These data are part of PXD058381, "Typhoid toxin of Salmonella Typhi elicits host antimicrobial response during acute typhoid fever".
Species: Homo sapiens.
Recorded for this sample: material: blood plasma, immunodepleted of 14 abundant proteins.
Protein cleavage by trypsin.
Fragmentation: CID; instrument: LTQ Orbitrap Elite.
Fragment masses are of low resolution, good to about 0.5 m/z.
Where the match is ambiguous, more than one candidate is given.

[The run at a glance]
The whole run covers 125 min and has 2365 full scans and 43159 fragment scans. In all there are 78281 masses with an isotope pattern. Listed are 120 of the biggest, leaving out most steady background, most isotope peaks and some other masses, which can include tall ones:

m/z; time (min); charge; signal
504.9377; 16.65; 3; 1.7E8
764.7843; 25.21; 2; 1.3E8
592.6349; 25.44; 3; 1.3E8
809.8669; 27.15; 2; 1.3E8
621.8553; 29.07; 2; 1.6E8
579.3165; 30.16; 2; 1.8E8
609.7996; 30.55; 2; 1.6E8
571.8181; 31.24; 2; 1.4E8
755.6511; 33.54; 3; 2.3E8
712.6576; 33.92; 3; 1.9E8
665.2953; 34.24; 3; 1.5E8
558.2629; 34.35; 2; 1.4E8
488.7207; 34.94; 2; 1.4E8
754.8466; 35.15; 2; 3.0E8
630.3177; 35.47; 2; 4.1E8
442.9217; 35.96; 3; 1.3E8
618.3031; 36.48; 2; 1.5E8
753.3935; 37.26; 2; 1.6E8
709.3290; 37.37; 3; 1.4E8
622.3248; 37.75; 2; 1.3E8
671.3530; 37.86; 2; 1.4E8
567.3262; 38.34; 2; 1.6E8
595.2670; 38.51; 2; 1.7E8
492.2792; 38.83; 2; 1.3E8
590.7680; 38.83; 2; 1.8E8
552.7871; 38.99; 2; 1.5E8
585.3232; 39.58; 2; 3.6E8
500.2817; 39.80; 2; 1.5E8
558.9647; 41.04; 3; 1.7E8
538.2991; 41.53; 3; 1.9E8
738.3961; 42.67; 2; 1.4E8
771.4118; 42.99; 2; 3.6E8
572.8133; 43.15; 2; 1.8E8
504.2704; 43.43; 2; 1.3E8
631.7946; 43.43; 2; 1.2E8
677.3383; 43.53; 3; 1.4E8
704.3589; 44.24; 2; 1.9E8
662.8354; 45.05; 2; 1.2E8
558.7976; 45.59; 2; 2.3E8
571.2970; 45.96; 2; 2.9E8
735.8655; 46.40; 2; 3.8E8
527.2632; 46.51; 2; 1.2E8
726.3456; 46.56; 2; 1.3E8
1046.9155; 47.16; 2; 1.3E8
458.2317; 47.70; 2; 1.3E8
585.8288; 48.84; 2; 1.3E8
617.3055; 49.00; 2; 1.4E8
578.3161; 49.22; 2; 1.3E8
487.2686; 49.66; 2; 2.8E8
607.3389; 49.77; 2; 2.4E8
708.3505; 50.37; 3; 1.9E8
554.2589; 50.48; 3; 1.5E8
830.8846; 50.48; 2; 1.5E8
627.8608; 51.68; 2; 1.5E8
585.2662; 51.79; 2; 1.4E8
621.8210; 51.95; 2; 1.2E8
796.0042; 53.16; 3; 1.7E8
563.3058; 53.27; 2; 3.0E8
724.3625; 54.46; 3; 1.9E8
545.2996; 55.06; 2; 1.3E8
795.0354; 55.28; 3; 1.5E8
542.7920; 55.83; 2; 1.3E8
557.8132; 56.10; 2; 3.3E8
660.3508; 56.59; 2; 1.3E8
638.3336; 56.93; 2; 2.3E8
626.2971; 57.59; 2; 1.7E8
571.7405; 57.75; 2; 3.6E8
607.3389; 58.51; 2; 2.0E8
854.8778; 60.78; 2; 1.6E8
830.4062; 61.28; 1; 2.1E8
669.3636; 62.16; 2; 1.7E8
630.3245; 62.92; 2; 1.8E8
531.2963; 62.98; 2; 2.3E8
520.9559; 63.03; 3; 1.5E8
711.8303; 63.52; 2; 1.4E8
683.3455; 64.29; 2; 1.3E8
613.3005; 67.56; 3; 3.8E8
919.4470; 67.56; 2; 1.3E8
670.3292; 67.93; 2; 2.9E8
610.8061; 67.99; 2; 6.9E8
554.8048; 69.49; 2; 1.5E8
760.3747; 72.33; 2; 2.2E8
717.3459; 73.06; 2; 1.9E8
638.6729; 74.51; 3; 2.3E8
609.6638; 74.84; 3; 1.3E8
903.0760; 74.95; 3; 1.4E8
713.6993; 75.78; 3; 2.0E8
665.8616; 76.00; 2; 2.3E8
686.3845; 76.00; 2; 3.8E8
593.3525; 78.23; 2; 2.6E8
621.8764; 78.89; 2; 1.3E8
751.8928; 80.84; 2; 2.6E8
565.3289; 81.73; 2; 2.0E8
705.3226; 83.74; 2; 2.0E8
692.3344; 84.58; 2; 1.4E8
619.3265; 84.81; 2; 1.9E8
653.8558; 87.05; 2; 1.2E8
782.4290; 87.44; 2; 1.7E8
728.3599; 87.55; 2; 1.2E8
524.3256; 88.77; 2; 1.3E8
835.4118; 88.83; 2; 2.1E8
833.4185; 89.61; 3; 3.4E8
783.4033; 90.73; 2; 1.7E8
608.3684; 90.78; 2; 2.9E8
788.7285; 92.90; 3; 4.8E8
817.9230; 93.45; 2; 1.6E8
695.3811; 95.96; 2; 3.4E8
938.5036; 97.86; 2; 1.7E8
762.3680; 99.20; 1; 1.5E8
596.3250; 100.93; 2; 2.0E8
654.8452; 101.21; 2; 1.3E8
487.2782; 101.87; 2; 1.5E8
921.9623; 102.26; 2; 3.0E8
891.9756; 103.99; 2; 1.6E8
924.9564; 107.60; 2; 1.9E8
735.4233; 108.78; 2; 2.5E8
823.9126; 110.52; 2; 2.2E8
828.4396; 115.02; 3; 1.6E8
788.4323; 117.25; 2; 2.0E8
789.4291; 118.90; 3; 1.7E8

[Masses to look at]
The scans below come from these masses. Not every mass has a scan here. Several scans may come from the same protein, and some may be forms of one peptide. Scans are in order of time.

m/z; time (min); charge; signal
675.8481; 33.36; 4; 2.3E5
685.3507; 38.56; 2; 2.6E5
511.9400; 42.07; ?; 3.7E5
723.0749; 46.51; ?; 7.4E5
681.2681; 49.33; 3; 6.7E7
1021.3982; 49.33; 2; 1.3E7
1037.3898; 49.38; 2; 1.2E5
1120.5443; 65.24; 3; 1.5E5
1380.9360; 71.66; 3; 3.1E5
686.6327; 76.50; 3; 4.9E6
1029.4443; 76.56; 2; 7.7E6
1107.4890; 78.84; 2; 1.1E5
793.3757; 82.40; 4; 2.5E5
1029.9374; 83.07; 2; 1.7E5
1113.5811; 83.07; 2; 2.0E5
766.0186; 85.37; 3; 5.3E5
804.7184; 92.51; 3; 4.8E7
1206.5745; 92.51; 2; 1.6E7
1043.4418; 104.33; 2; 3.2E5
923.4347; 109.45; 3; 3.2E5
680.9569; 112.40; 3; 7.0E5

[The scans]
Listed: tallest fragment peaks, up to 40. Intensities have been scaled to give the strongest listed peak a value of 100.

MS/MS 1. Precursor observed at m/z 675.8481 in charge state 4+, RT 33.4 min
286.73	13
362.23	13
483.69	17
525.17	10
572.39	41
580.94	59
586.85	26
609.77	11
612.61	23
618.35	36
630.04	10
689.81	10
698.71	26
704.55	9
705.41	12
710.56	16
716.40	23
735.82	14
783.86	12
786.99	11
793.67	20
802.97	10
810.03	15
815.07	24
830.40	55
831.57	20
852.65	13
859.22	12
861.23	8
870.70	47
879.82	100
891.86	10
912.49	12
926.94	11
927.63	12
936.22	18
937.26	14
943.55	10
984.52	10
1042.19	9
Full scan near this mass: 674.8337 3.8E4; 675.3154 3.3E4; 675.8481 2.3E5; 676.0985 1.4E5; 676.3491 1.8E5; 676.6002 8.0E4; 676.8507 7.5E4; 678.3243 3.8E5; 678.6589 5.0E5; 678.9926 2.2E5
Plausible peptides:
- EKPKC[+57.0215]VEISC[+57.0215]KSPDVINGSPISQK: 90%
Peak labels:
| m/z | ion |
|---|---|
| 362.23 | y3 |
| 572.39 | y5 |
| 286.73 | y5^2 |
| 716.40 | y7 |
| 830.40 | y8 |
| 943.55 | y9 |
| 859.22 | y16^2 |
| 984.52 | b8 |
| 879.82 | b15^2 |
| 936.22 | b16^2 |
| 870.70 | b15-18^2 |
| 926.94 | b16-18^2 |
| 831.57 | y8 isotope |

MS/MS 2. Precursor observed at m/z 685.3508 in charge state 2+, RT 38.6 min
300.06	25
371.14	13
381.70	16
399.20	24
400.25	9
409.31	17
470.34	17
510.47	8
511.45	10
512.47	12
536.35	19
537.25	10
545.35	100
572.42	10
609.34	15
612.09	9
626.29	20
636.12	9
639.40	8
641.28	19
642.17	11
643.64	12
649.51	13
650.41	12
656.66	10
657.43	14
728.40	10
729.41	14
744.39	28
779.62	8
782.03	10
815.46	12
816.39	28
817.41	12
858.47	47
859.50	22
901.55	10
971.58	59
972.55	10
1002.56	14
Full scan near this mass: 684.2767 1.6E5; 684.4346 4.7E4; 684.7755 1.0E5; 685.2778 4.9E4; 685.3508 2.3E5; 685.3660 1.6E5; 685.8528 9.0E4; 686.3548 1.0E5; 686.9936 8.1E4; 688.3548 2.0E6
Plausible peptides:
- SPDVINGS[+27.9949]PISQK: 80%
- SPDVINGSPIS[+27.9949]QK: 5%
Positional isomers that this scan does not fully resolve.
Peak labels (top candidate):
| m/z | ion |
|---|---|
| 572.42 | y5 |
| 744.39 | y7 |
| 858.47 | y8 |
| 971.58 | y9 |
| 300.06 | b3 |
| 399.20 | b4 |
| 626.29 | b6 |
| 609.34 | b6-17 |
| 371.14 | a4 |
| 400.25 | b4 isotope |
| 859.50 | y8 isotope |
| 972.55 | y9 isotope |

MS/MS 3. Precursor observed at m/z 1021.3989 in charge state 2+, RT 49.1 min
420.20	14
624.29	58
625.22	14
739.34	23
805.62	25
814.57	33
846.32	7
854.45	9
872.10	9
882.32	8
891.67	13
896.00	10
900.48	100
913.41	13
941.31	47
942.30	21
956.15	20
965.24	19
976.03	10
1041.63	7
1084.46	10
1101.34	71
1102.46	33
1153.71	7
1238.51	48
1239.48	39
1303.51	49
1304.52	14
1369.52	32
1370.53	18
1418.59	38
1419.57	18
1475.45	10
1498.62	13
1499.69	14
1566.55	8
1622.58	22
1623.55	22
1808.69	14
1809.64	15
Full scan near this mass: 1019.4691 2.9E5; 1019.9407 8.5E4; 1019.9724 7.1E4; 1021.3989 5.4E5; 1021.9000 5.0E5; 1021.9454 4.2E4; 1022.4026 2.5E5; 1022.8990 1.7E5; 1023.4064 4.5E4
Plausible peptides:
- IEGDEEMHC[+57.0215]SDDGFWSK: 99%
Peak labels:
| m/z | ion |
|---|---|
| 420.20 | y3 |
| 624.29 | y5 |
| 739.34 | y6 |
| 854.45 | y7 |
| 1238.51 | y10 |
| 1369.52 | y11 |
| 1498.62 | y12 |
| 814.57 | y13^2 |
| 872.10 | y14^2 |
| 900.48 | y15^2 |
| 965.24 | y16^2 |
| 1303.51 | b11 |
| 1418.59 | b12 |
| 1475.45 | b13 |
| 1622.58 | b14 |
| 1808.69 | b15 |
| 1084.46 | y9-17 |
| 896.00 | b15-18^2 |
| 913.41 | a8 |
| 941.31 | y8 or b8 |
| 1101.34 | y9 or b9 |
| 625.22 | y5 isotope |
| 1239.48 | y10 isotope |
| 1304.52 | b11 isotope |
| 1370.53 | y11 isotope |
| 1419.57 | b12 isotope |
| 1499.69 | y12 isotope |
| 1623.55 | b14 isotope |
| 1809.64 | b15 isotope |

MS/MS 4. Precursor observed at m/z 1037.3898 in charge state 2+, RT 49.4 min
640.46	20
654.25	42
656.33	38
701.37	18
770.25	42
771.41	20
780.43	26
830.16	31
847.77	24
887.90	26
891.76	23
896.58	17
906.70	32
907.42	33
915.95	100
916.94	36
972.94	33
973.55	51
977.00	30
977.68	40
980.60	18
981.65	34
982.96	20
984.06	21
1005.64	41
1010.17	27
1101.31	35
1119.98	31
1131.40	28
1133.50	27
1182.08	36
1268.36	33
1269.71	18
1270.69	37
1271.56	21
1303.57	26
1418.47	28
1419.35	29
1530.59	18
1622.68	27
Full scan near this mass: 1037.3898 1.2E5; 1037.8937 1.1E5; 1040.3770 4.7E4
Relative to scan 3, this peptide measures about 31.98 Da heavier. Shared peaks include scan 3's b11, b12 and b14. Moved by the same mass, divided by the ion's charge: scan 3's y5 to 656.33, y10 to 1270.69, y12 to 1530.59, y13^2 to 830.16, y14^2 to 887.90.
Plausible peptides:
- IEGDEEMHC[+57.0215]SDDGFW[+31.9898]SK: 85%
Peak labels:
| m/z | ion |
|---|---|
| 656.33 | y5 |
| 973.55 | y8 |
| 1133.50 | y9 |
| 1270.69 | y10 |
| 701.37 | y11^2 |
| 1530.59 | y12 |
| 830.16 | y13^2 |
| 887.90 | y14^2 |
| 1101.31 | b9 |
| 1303.57 | b11 |
| 1418.47 | b12 |
| 1622.68 | b14 |
| 1271.56 | y10 isotope |
| 1419.35 | b12 isotope |

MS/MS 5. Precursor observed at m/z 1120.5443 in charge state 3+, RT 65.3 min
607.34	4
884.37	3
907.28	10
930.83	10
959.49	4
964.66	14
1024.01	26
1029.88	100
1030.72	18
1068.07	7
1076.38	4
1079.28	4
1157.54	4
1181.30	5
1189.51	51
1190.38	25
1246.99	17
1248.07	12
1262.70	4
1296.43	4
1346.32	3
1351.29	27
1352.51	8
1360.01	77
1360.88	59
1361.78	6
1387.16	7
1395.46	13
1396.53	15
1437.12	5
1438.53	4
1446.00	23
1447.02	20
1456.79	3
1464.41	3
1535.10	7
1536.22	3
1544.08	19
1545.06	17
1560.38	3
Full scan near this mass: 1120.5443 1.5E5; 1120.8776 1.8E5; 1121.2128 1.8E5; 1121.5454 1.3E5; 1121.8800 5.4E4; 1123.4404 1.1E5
Plausible peptides:
- C[+57.0215]LPVTAPEN[+0.9840]GKIVSSAMEPDREYHFGQAVR: 35%
Peak labels:
| m/z | ion |
|---|---|
| 1262.70 | y10 |
| 1189.51 | y21^2 |
| 1246.99 | y22^2 |
| 1360.01 | y24^2 |
| 1395.46 | y25^2 |
| 930.83 | y25^3 |
| 1446.00 | y26^2 |
| 959.49 | y8-18 |
| 1456.79 | y12-18 |
| 1029.88 | y28^3 or b28^3 |
| 1544.08 | y28^2 or b28^2 |

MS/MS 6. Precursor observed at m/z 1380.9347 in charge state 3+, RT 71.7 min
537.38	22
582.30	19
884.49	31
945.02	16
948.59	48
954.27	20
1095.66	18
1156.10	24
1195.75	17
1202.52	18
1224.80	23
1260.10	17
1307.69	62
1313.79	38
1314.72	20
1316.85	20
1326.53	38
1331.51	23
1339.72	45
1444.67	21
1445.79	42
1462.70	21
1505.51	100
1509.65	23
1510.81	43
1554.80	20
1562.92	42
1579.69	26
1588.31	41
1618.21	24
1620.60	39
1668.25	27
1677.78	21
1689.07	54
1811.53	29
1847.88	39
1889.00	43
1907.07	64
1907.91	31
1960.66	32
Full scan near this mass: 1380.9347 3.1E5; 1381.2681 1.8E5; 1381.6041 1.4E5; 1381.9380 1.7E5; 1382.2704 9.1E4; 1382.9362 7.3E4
Plausible peptides:
- QLYDHMIDDSMIC[+57.0215]AGNLQKPGQDTC[+57.0215]QGDSGGPLTC[+57.0215]EK selected as M+1: 50%
- QLYDHMIDDSMIC[+57.0215]AGN[+0.9840]LQKPGQDTC[+57.0215]QGDSGGPLTC[+57.0215]EK: 15%
- QLYDHMIDDSMIC[+57.0215]AGNLQKPGQ[+0.9840]DTC[+57.0215]QGDSGGPLTC[+57.0215]EK: 10%
- QLYDHMIDDSMIC[+57.0215]AGNLQ[+0.9840]KPGQDTC[+57.0215]QGDSGGPLTC[+57.0215]EK: 5%
Peak labels (top candidate):
| m/z | ion |
|---|---|
| 537.38 | y4 |
| 948.59 | y9 |
| 1509.65 | y14 |
| 1907.07 | y18 |
| 954.27 | y18^2 |
| 1195.75 | y22^2 |
| 1339.72 | y25^2 |
| 1505.51 | y28^2 |
| 1562.92 | y29^2 |
| 1620.60 | y30^2 |
| 1462.70 | b12 |
| 1510.81 | b26^2 |
| 945.02 | y18-18^2 |
| 1156.10 | y32-18^3 |
| 884.49 | b7-17 |
| 1444.67 | b12-18 |
| 1445.79 | b12-17 |
| 1847.88 | b16-17 |
| 1331.51 | b11-18 or y25-17^2 |
| 1907.91 | y18 isotope |

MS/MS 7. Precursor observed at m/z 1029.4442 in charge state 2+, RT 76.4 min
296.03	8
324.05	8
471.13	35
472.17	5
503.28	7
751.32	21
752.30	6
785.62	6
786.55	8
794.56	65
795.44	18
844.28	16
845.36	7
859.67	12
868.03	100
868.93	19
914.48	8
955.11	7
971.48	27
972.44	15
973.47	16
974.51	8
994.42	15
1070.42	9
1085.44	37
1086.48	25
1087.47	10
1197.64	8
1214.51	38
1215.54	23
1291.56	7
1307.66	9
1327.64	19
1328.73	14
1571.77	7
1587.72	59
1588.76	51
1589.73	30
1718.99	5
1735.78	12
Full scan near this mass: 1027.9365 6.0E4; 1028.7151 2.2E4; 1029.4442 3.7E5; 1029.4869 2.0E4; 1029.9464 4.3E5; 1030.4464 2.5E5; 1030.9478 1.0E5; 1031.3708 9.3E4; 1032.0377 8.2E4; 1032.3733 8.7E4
Plausible peptides:
- C[+57.0215]YFPYLENGYNQNYGR: 99%
Peak labels:
| m/z | ion |
|---|---|
| 751.32 | y6 |
| 914.48 | y7 |
| 971.48 | y8 |
| 1085.44 | y9 |
| 1214.51 | y10 |
| 1327.64 | y11 |
| 1587.72 | y13 |
| 794.56 | y13^2 |
| 868.03 | y14^2 |
| 324.05 | b2 |
| 471.13 | b3 |
| 844.28 | b6 |
| 973.47 | b7 |
| 1087.47 | b8 |
| 1307.66 | b10 |
| 785.62 | y13-18^2 |
| 1070.42 | b8-17 |
| 296.03 | a2 |
| 472.17 | b3 isotope |
| 752.30 | y6 isotope |
| 845.36 | b6 isotope |
| 972.44 | y8 isotope |
| 974.51 | b7 isotope |
| 1086.48 | y9 isotope |
| 1215.54 | y10 isotope |
| 1328.73 | y11 isotope |
| 1588.76 | y13 isotope |

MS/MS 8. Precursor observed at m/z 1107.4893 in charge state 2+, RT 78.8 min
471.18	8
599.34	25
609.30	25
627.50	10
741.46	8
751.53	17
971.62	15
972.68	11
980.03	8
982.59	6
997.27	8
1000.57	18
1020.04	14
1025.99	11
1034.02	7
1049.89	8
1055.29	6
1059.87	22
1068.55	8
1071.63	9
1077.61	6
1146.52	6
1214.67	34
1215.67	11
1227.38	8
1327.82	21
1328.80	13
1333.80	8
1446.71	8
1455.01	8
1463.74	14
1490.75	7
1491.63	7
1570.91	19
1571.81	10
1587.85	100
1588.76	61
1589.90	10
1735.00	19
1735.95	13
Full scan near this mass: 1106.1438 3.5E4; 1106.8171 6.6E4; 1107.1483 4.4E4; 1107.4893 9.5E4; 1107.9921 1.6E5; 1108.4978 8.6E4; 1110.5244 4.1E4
Compared with scan 7, the neutral mass is about 156.09 Da heavier. Recurring here: that scan's y6, y8, y10, y11 and y13. Moved by the same mass: that scan's b3 to 627.50 (b4 here), b6 to 1000.57 (b7 here), b10 to 1463.74 (b11 here).
Plausible peptides:
- [+27.9949]-KC[+57.0215]YFPYLENGYNQNYGR: 85%
Peak labels:
| m/z | ion |
|---|---|
| 751.53 | y6 |
| 971.62 | y8 |
| 1214.67 | y10 |
| 1327.82 | y11 |
| 1490.75 | y12 |
| 1587.85 | y13 |
| 1735.00 | y14 |
| 627.50 | b4 |
| 1000.57 | b7 |
| 1463.74 | b11 |
| 1068.55 | y9-17 |
| 1570.91 | y13-17 |
| 609.30 | b4-18 |
| 982.59 | b7-18 |
| 1446.71 | b11-17 |
| 599.34 | a4 |
| 1215.67 | y10 isotope |
| 1328.80 | y11 isotope |
| 1491.63 | y12 isotope |
| 1571.81 | y13-17 isotope |
| 1588.76 | y13 isotope |
| 1735.95 | y14 isotope |

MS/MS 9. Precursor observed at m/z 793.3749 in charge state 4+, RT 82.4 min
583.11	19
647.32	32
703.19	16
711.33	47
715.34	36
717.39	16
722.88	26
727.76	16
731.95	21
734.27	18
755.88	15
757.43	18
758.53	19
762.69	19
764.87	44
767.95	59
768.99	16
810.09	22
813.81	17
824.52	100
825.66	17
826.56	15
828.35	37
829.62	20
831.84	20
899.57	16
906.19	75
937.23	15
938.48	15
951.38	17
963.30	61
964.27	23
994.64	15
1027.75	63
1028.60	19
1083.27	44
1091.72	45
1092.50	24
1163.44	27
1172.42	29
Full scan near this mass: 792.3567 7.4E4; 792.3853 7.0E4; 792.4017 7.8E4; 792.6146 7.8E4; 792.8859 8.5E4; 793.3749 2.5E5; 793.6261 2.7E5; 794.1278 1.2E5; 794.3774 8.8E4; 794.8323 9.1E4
Plausible peptides:
- DGEKVSVLC[+57.0215]QENYLIQEGEEITC[+57.0215]KDGR selected as M+1: 85%
Peak labels:
| m/z | ion |
|---|---|
| 647.32 | y11^2 |
| 711.33 | y12^2 |
| 767.95 | y13^2 |
| 824.52 | y14^2 |
| 906.19 | y15^2 |
| 963.30 | y16^2 |
| 1027.75 | y17^2 |
| 1091.72 | y18^2 |
| 715.34 | b7 |
| 828.35 | b8 |
| 994.64 | b17-18^2 |

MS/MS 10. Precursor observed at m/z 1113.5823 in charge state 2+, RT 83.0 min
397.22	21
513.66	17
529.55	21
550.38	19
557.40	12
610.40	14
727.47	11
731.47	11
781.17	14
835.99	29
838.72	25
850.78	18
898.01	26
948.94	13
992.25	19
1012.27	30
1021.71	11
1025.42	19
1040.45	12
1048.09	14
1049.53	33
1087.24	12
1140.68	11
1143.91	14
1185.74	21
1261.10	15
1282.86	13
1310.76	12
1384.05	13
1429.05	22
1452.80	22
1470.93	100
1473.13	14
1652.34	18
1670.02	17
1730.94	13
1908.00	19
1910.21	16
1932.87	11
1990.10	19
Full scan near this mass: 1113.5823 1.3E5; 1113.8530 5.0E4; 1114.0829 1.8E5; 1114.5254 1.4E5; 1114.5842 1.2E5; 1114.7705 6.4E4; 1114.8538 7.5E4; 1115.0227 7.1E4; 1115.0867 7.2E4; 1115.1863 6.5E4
Plausible peptides:
- VVGGEDAKPGQFPWQVVLN[+0.9840]GK: 50%
Peak labels:
| m/z | ion |
|---|---|
| 1470.93 | y13 |
| 1670.02 | y15 |
| 557.40 | b6 |
| 1185.74 | b12 |
| 1282.86 | b13 |
| 898.01 | b17^2 |
| 1908.00 | b18 |
| 1012.27 | b19^2 |
| 610.40 | b7-18 |
| 1021.71 | b11-17 |
| 529.55 | a6 |

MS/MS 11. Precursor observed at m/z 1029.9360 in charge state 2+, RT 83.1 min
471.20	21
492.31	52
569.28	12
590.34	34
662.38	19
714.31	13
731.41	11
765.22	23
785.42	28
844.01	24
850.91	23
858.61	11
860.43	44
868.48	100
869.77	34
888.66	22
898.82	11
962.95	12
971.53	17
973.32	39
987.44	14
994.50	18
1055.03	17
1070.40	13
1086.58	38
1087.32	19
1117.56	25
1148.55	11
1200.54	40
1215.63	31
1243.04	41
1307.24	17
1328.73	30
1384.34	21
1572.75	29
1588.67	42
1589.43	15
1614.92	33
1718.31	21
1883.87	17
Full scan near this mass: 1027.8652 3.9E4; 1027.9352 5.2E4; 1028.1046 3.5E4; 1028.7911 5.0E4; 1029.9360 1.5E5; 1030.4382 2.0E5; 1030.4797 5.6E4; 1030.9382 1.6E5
Compared with scan 7, the neutral mass is about 0.98 Da heavier. The peaks in common include that scan's b3, b7, y8 and y14^2.
Plausible peptides:
- C[+57.0215]YFPYLEN[+0.9840]GYNQNYGR: 60%
- C[+57.0215]YFPYLENGYNQN[+0.9840]YGR: 15%
- C[+57.0215]YFPYLENGYN[+0.9840]QNYGR: 15%
Positional isomers that this scan does not fully resolve.
Peak labels (top candidate):
| m/z | ion |
|---|---|
| 971.53 | y8 |
| 1086.58 | y9 |
| 1215.63 | y10 |
| 1328.73 | y11 |
| 1588.67 | y13 |
| 868.48 | y14^2 |
| 471.20 | b3 |
| 731.41 | b5 |
| 973.32 | b7 |
| 492.31 | y4-17 |
| 714.31 | b5-17 |
| 1070.40 | b8-18 |
| 1117.56 | a9 |

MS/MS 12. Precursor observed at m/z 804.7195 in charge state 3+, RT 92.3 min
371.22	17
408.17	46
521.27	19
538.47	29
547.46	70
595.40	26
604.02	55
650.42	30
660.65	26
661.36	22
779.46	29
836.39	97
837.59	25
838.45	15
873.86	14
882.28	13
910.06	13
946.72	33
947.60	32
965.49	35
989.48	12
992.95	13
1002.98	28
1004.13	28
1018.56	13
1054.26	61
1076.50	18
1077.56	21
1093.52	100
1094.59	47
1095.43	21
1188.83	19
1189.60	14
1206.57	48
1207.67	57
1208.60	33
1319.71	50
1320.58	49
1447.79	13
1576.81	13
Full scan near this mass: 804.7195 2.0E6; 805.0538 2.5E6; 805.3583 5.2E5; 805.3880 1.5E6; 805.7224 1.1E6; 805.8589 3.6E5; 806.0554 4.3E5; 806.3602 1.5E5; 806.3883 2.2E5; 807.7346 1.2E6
Plausible peptides:
- VSVLC[+57.0215]QENYLIQEGEEITC[+57.0215]K: 90%
Peak labels:
| m/z | ion |
|---|---|
| 408.17 | y3 |
| 521.27 | y4 |
| 650.42 | y5 |
| 779.46 | y6 |
| 836.39 | y7 |
| 965.49 | y8 |
| 1447.79 | b12 |
| 1576.81 | b13 |
| 882.28 | b15^2 |
| 946.72 | b16^2 |
| 1002.98 | b17^2 |
| 371.22 | a4 |
| 547.46 | y9^2 or b9^2 |
| 604.02 | y10^2 or b10^2 |
| 660.65 | y11^2 or b11^2 |
| 1076.50 | b9-17 or y9-17 |
| 1093.52 | y9 or b9 |
| 1206.57 | y10 or b10 |
| 1319.71 | y11 or b11 |

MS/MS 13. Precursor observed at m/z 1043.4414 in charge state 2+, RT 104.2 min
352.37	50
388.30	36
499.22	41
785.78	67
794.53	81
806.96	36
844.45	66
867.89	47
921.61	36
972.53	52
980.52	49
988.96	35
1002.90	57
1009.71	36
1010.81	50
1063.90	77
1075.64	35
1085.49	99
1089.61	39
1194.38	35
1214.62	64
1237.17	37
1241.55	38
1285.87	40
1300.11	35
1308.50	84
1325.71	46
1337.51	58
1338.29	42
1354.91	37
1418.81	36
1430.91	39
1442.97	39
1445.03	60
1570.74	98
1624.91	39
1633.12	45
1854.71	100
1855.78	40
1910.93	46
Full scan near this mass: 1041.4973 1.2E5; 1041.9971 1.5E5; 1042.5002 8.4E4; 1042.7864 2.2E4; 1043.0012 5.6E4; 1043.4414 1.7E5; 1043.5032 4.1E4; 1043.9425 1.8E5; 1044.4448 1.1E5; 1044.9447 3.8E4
Plausible peptides:
- [+27.9949]-C[+57.0215]YFPYLENGYNQNYGR: 40%
Peak labels:
| m/z | ion |
|---|---|
| 1085.49 | y9 |
| 1214.62 | y10 |
| 794.53 | y13^2 |
| 867.89 | y14^2 |
| 352.37 | b2 |
| 499.22 | b3 |
| 1854.71 | b14 |
| 1855.78 | b14 isotope |

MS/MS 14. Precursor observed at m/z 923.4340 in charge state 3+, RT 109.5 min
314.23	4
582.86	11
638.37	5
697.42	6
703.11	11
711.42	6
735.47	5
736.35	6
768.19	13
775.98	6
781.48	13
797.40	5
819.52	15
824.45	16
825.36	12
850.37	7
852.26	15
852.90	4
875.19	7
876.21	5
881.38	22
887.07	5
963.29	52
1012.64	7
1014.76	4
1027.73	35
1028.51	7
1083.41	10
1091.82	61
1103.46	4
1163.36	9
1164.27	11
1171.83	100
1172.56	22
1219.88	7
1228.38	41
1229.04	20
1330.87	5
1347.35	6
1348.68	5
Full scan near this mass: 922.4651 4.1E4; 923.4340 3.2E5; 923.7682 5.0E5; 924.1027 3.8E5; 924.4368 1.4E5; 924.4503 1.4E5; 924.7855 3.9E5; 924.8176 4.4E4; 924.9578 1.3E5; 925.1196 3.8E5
Plausible peptides:
- [+27.9949]-VSVLC[+57.0215]QENYLIQEGEEITC[+57.0215]KDGR: 30%
- VS[+27.9949]VLC[+57.0215]QENYLIQEGEEITC[+57.0215]KDGR: 5%
Positional isomers that this scan does not fully resolve.
Peak labels (top candidate):
| m/z | ion |
|---|---|
| 736.35 | y6 |
| 1164.27 | y10 |
| 582.86 | y10^2 |
| 711.42 | y12^2 |
| 768.19 | y13^2 |
| 824.45 | y14^2 |
| 963.29 | y16^2 |
| 1027.73 | y17^2 |
| 1091.82 | y18^2 |
| 1171.83 | y19^2 |
| 781.48 | y19^3 |
| 1228.38 | y20^2 |
| 819.52 | y20^3 |
| 852.26 | y21^3 |
| 881.38 | y22^3 |
| 314.23 | b3 |
| 638.37 | y11-18^2 |
| 1163.36 | y19-17^2 |
| 697.42 | b6-18 |
| 1103.46 | b9-18 |
| 887.07 | b15-18^2 |

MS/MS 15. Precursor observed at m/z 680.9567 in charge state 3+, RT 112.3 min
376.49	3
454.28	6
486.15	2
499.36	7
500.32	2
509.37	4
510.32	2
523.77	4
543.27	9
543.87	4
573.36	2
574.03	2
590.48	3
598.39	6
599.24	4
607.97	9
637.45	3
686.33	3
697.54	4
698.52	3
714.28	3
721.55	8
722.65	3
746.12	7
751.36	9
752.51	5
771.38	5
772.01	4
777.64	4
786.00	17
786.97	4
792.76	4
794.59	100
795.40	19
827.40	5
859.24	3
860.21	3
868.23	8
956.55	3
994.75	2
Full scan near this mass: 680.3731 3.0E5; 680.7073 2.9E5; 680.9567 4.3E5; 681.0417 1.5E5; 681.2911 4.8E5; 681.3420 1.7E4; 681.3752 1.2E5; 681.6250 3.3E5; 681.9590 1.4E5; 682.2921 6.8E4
Relative to scan 7, this peptide measures about 17.03 Da lighter. Recurring here: that scan's y6 and y13^2. Shifted by that mass: scan 7's b3 to 454.28, b6 to 827.40, b7 to 956.55.
Plausible peptides:
- C[+39.9949]YFPYLENGYNQNYGR: 70%
Peak labels:
| m/z | ion |
|---|---|
| 509.37 | y4 |
| 637.45 | y5 |
| 751.36 | y6 |
| 543.27 | y9^2 |
| 607.97 | y10^2 |
| 746.12 | y12^2 |
| 794.59 | y13^2 |
| 454.28 | b3 |
| 714.28 | b5 |
| 827.40 | b6 |
| 956.55 | b7 |
| 752.51 | y6 isotope |

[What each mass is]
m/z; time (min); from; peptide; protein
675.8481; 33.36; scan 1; EKPKC[+57.0215]VEISC[+57.0215]KSPDVINGSPISQK; CFH
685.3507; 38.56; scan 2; SPDVINGS[+27.9949]PISQK (site uncertain); CFH
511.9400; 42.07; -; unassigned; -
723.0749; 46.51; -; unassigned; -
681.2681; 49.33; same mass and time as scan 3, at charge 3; IEGDEEMHC[+57.0215]SDDGFWSK; CFH
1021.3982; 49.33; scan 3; IEGDEEMHC[+57.0215]SDDGFWSK; CFH
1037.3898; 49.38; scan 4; IEGDEEMHC[+57.0215]SDDGFW[+31.9898]SK; CFH
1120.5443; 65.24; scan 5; C[+57.0215]LPVTAPEN[+0.9840]GKIVSSAMEPDREYHFGQAVR (only a guess); CFH, if the peptide is right
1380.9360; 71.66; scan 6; QLYDHMIDDSMIC[+57.0215]AGNLQKPGQDTC[+57.0215]QGDSGGPLTC[+57.0215]EK selected as M+1 (modification uncertain); HABP2
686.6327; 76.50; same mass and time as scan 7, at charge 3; C[+57.0215]YFPYLENGYNQNYGR; CFH (or a close relative)
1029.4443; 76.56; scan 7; C[+57.0215]YFPYLENGYNQNYGR; CFH (or a close relative)
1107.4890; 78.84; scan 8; [+27.9949]-KC[+57.0215]YFPYLENGYNQNYGR; CFH (or a close relative)
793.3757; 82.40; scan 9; DGEKVSVLC[+57.0215]QENYLIQEGEEITC[+57.0215]KDGR selected as M+1; CFH
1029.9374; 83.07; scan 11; C[+57.0215]YFPYLEN[+0.9840]GYNQNYGR (site uncertain); CFH (or a close relative)
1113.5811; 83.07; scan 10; VVGGEDAKPGQFPWQVVLN[+0.9840]GK (only a guess); F9, if the peptide is right
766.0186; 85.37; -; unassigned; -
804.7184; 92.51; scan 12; VSVLC[+57.0215]QENYLIQEGEEITC[+57.0215]K; CFH
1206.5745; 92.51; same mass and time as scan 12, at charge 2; VSVLC[+57.0215]QENYLIQEGEEITC[+57.0215]K; CFH
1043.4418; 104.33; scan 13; [+27.9949]-C[+57.0215]YFPYLENGYNQNYGR (only a guess); CFH (or a close relative), if the peptide is right
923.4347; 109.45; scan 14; [+27.9949]-VSVLC[+57.0215]QENYLIQEGEEITC[+57.0215]KDGR (only a guess); CFH, if the peptide is right
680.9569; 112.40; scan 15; C[+39.9949]YFPYLENGYNQNYGR (uncertain); CFH (or a close relative), if the peptide is right

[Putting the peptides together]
- Scans 1, 2, 3, 4, 7, 8, 9, 11 and 12: 7 peptides of Complement factor H (CFH, P08603). These scans cover residues 184-224, 388-404 and 831-857 of its 1231 residues. 2 of the peptides could also come from a close relative. Scans 5, 13, 14 and 15 may belong here too.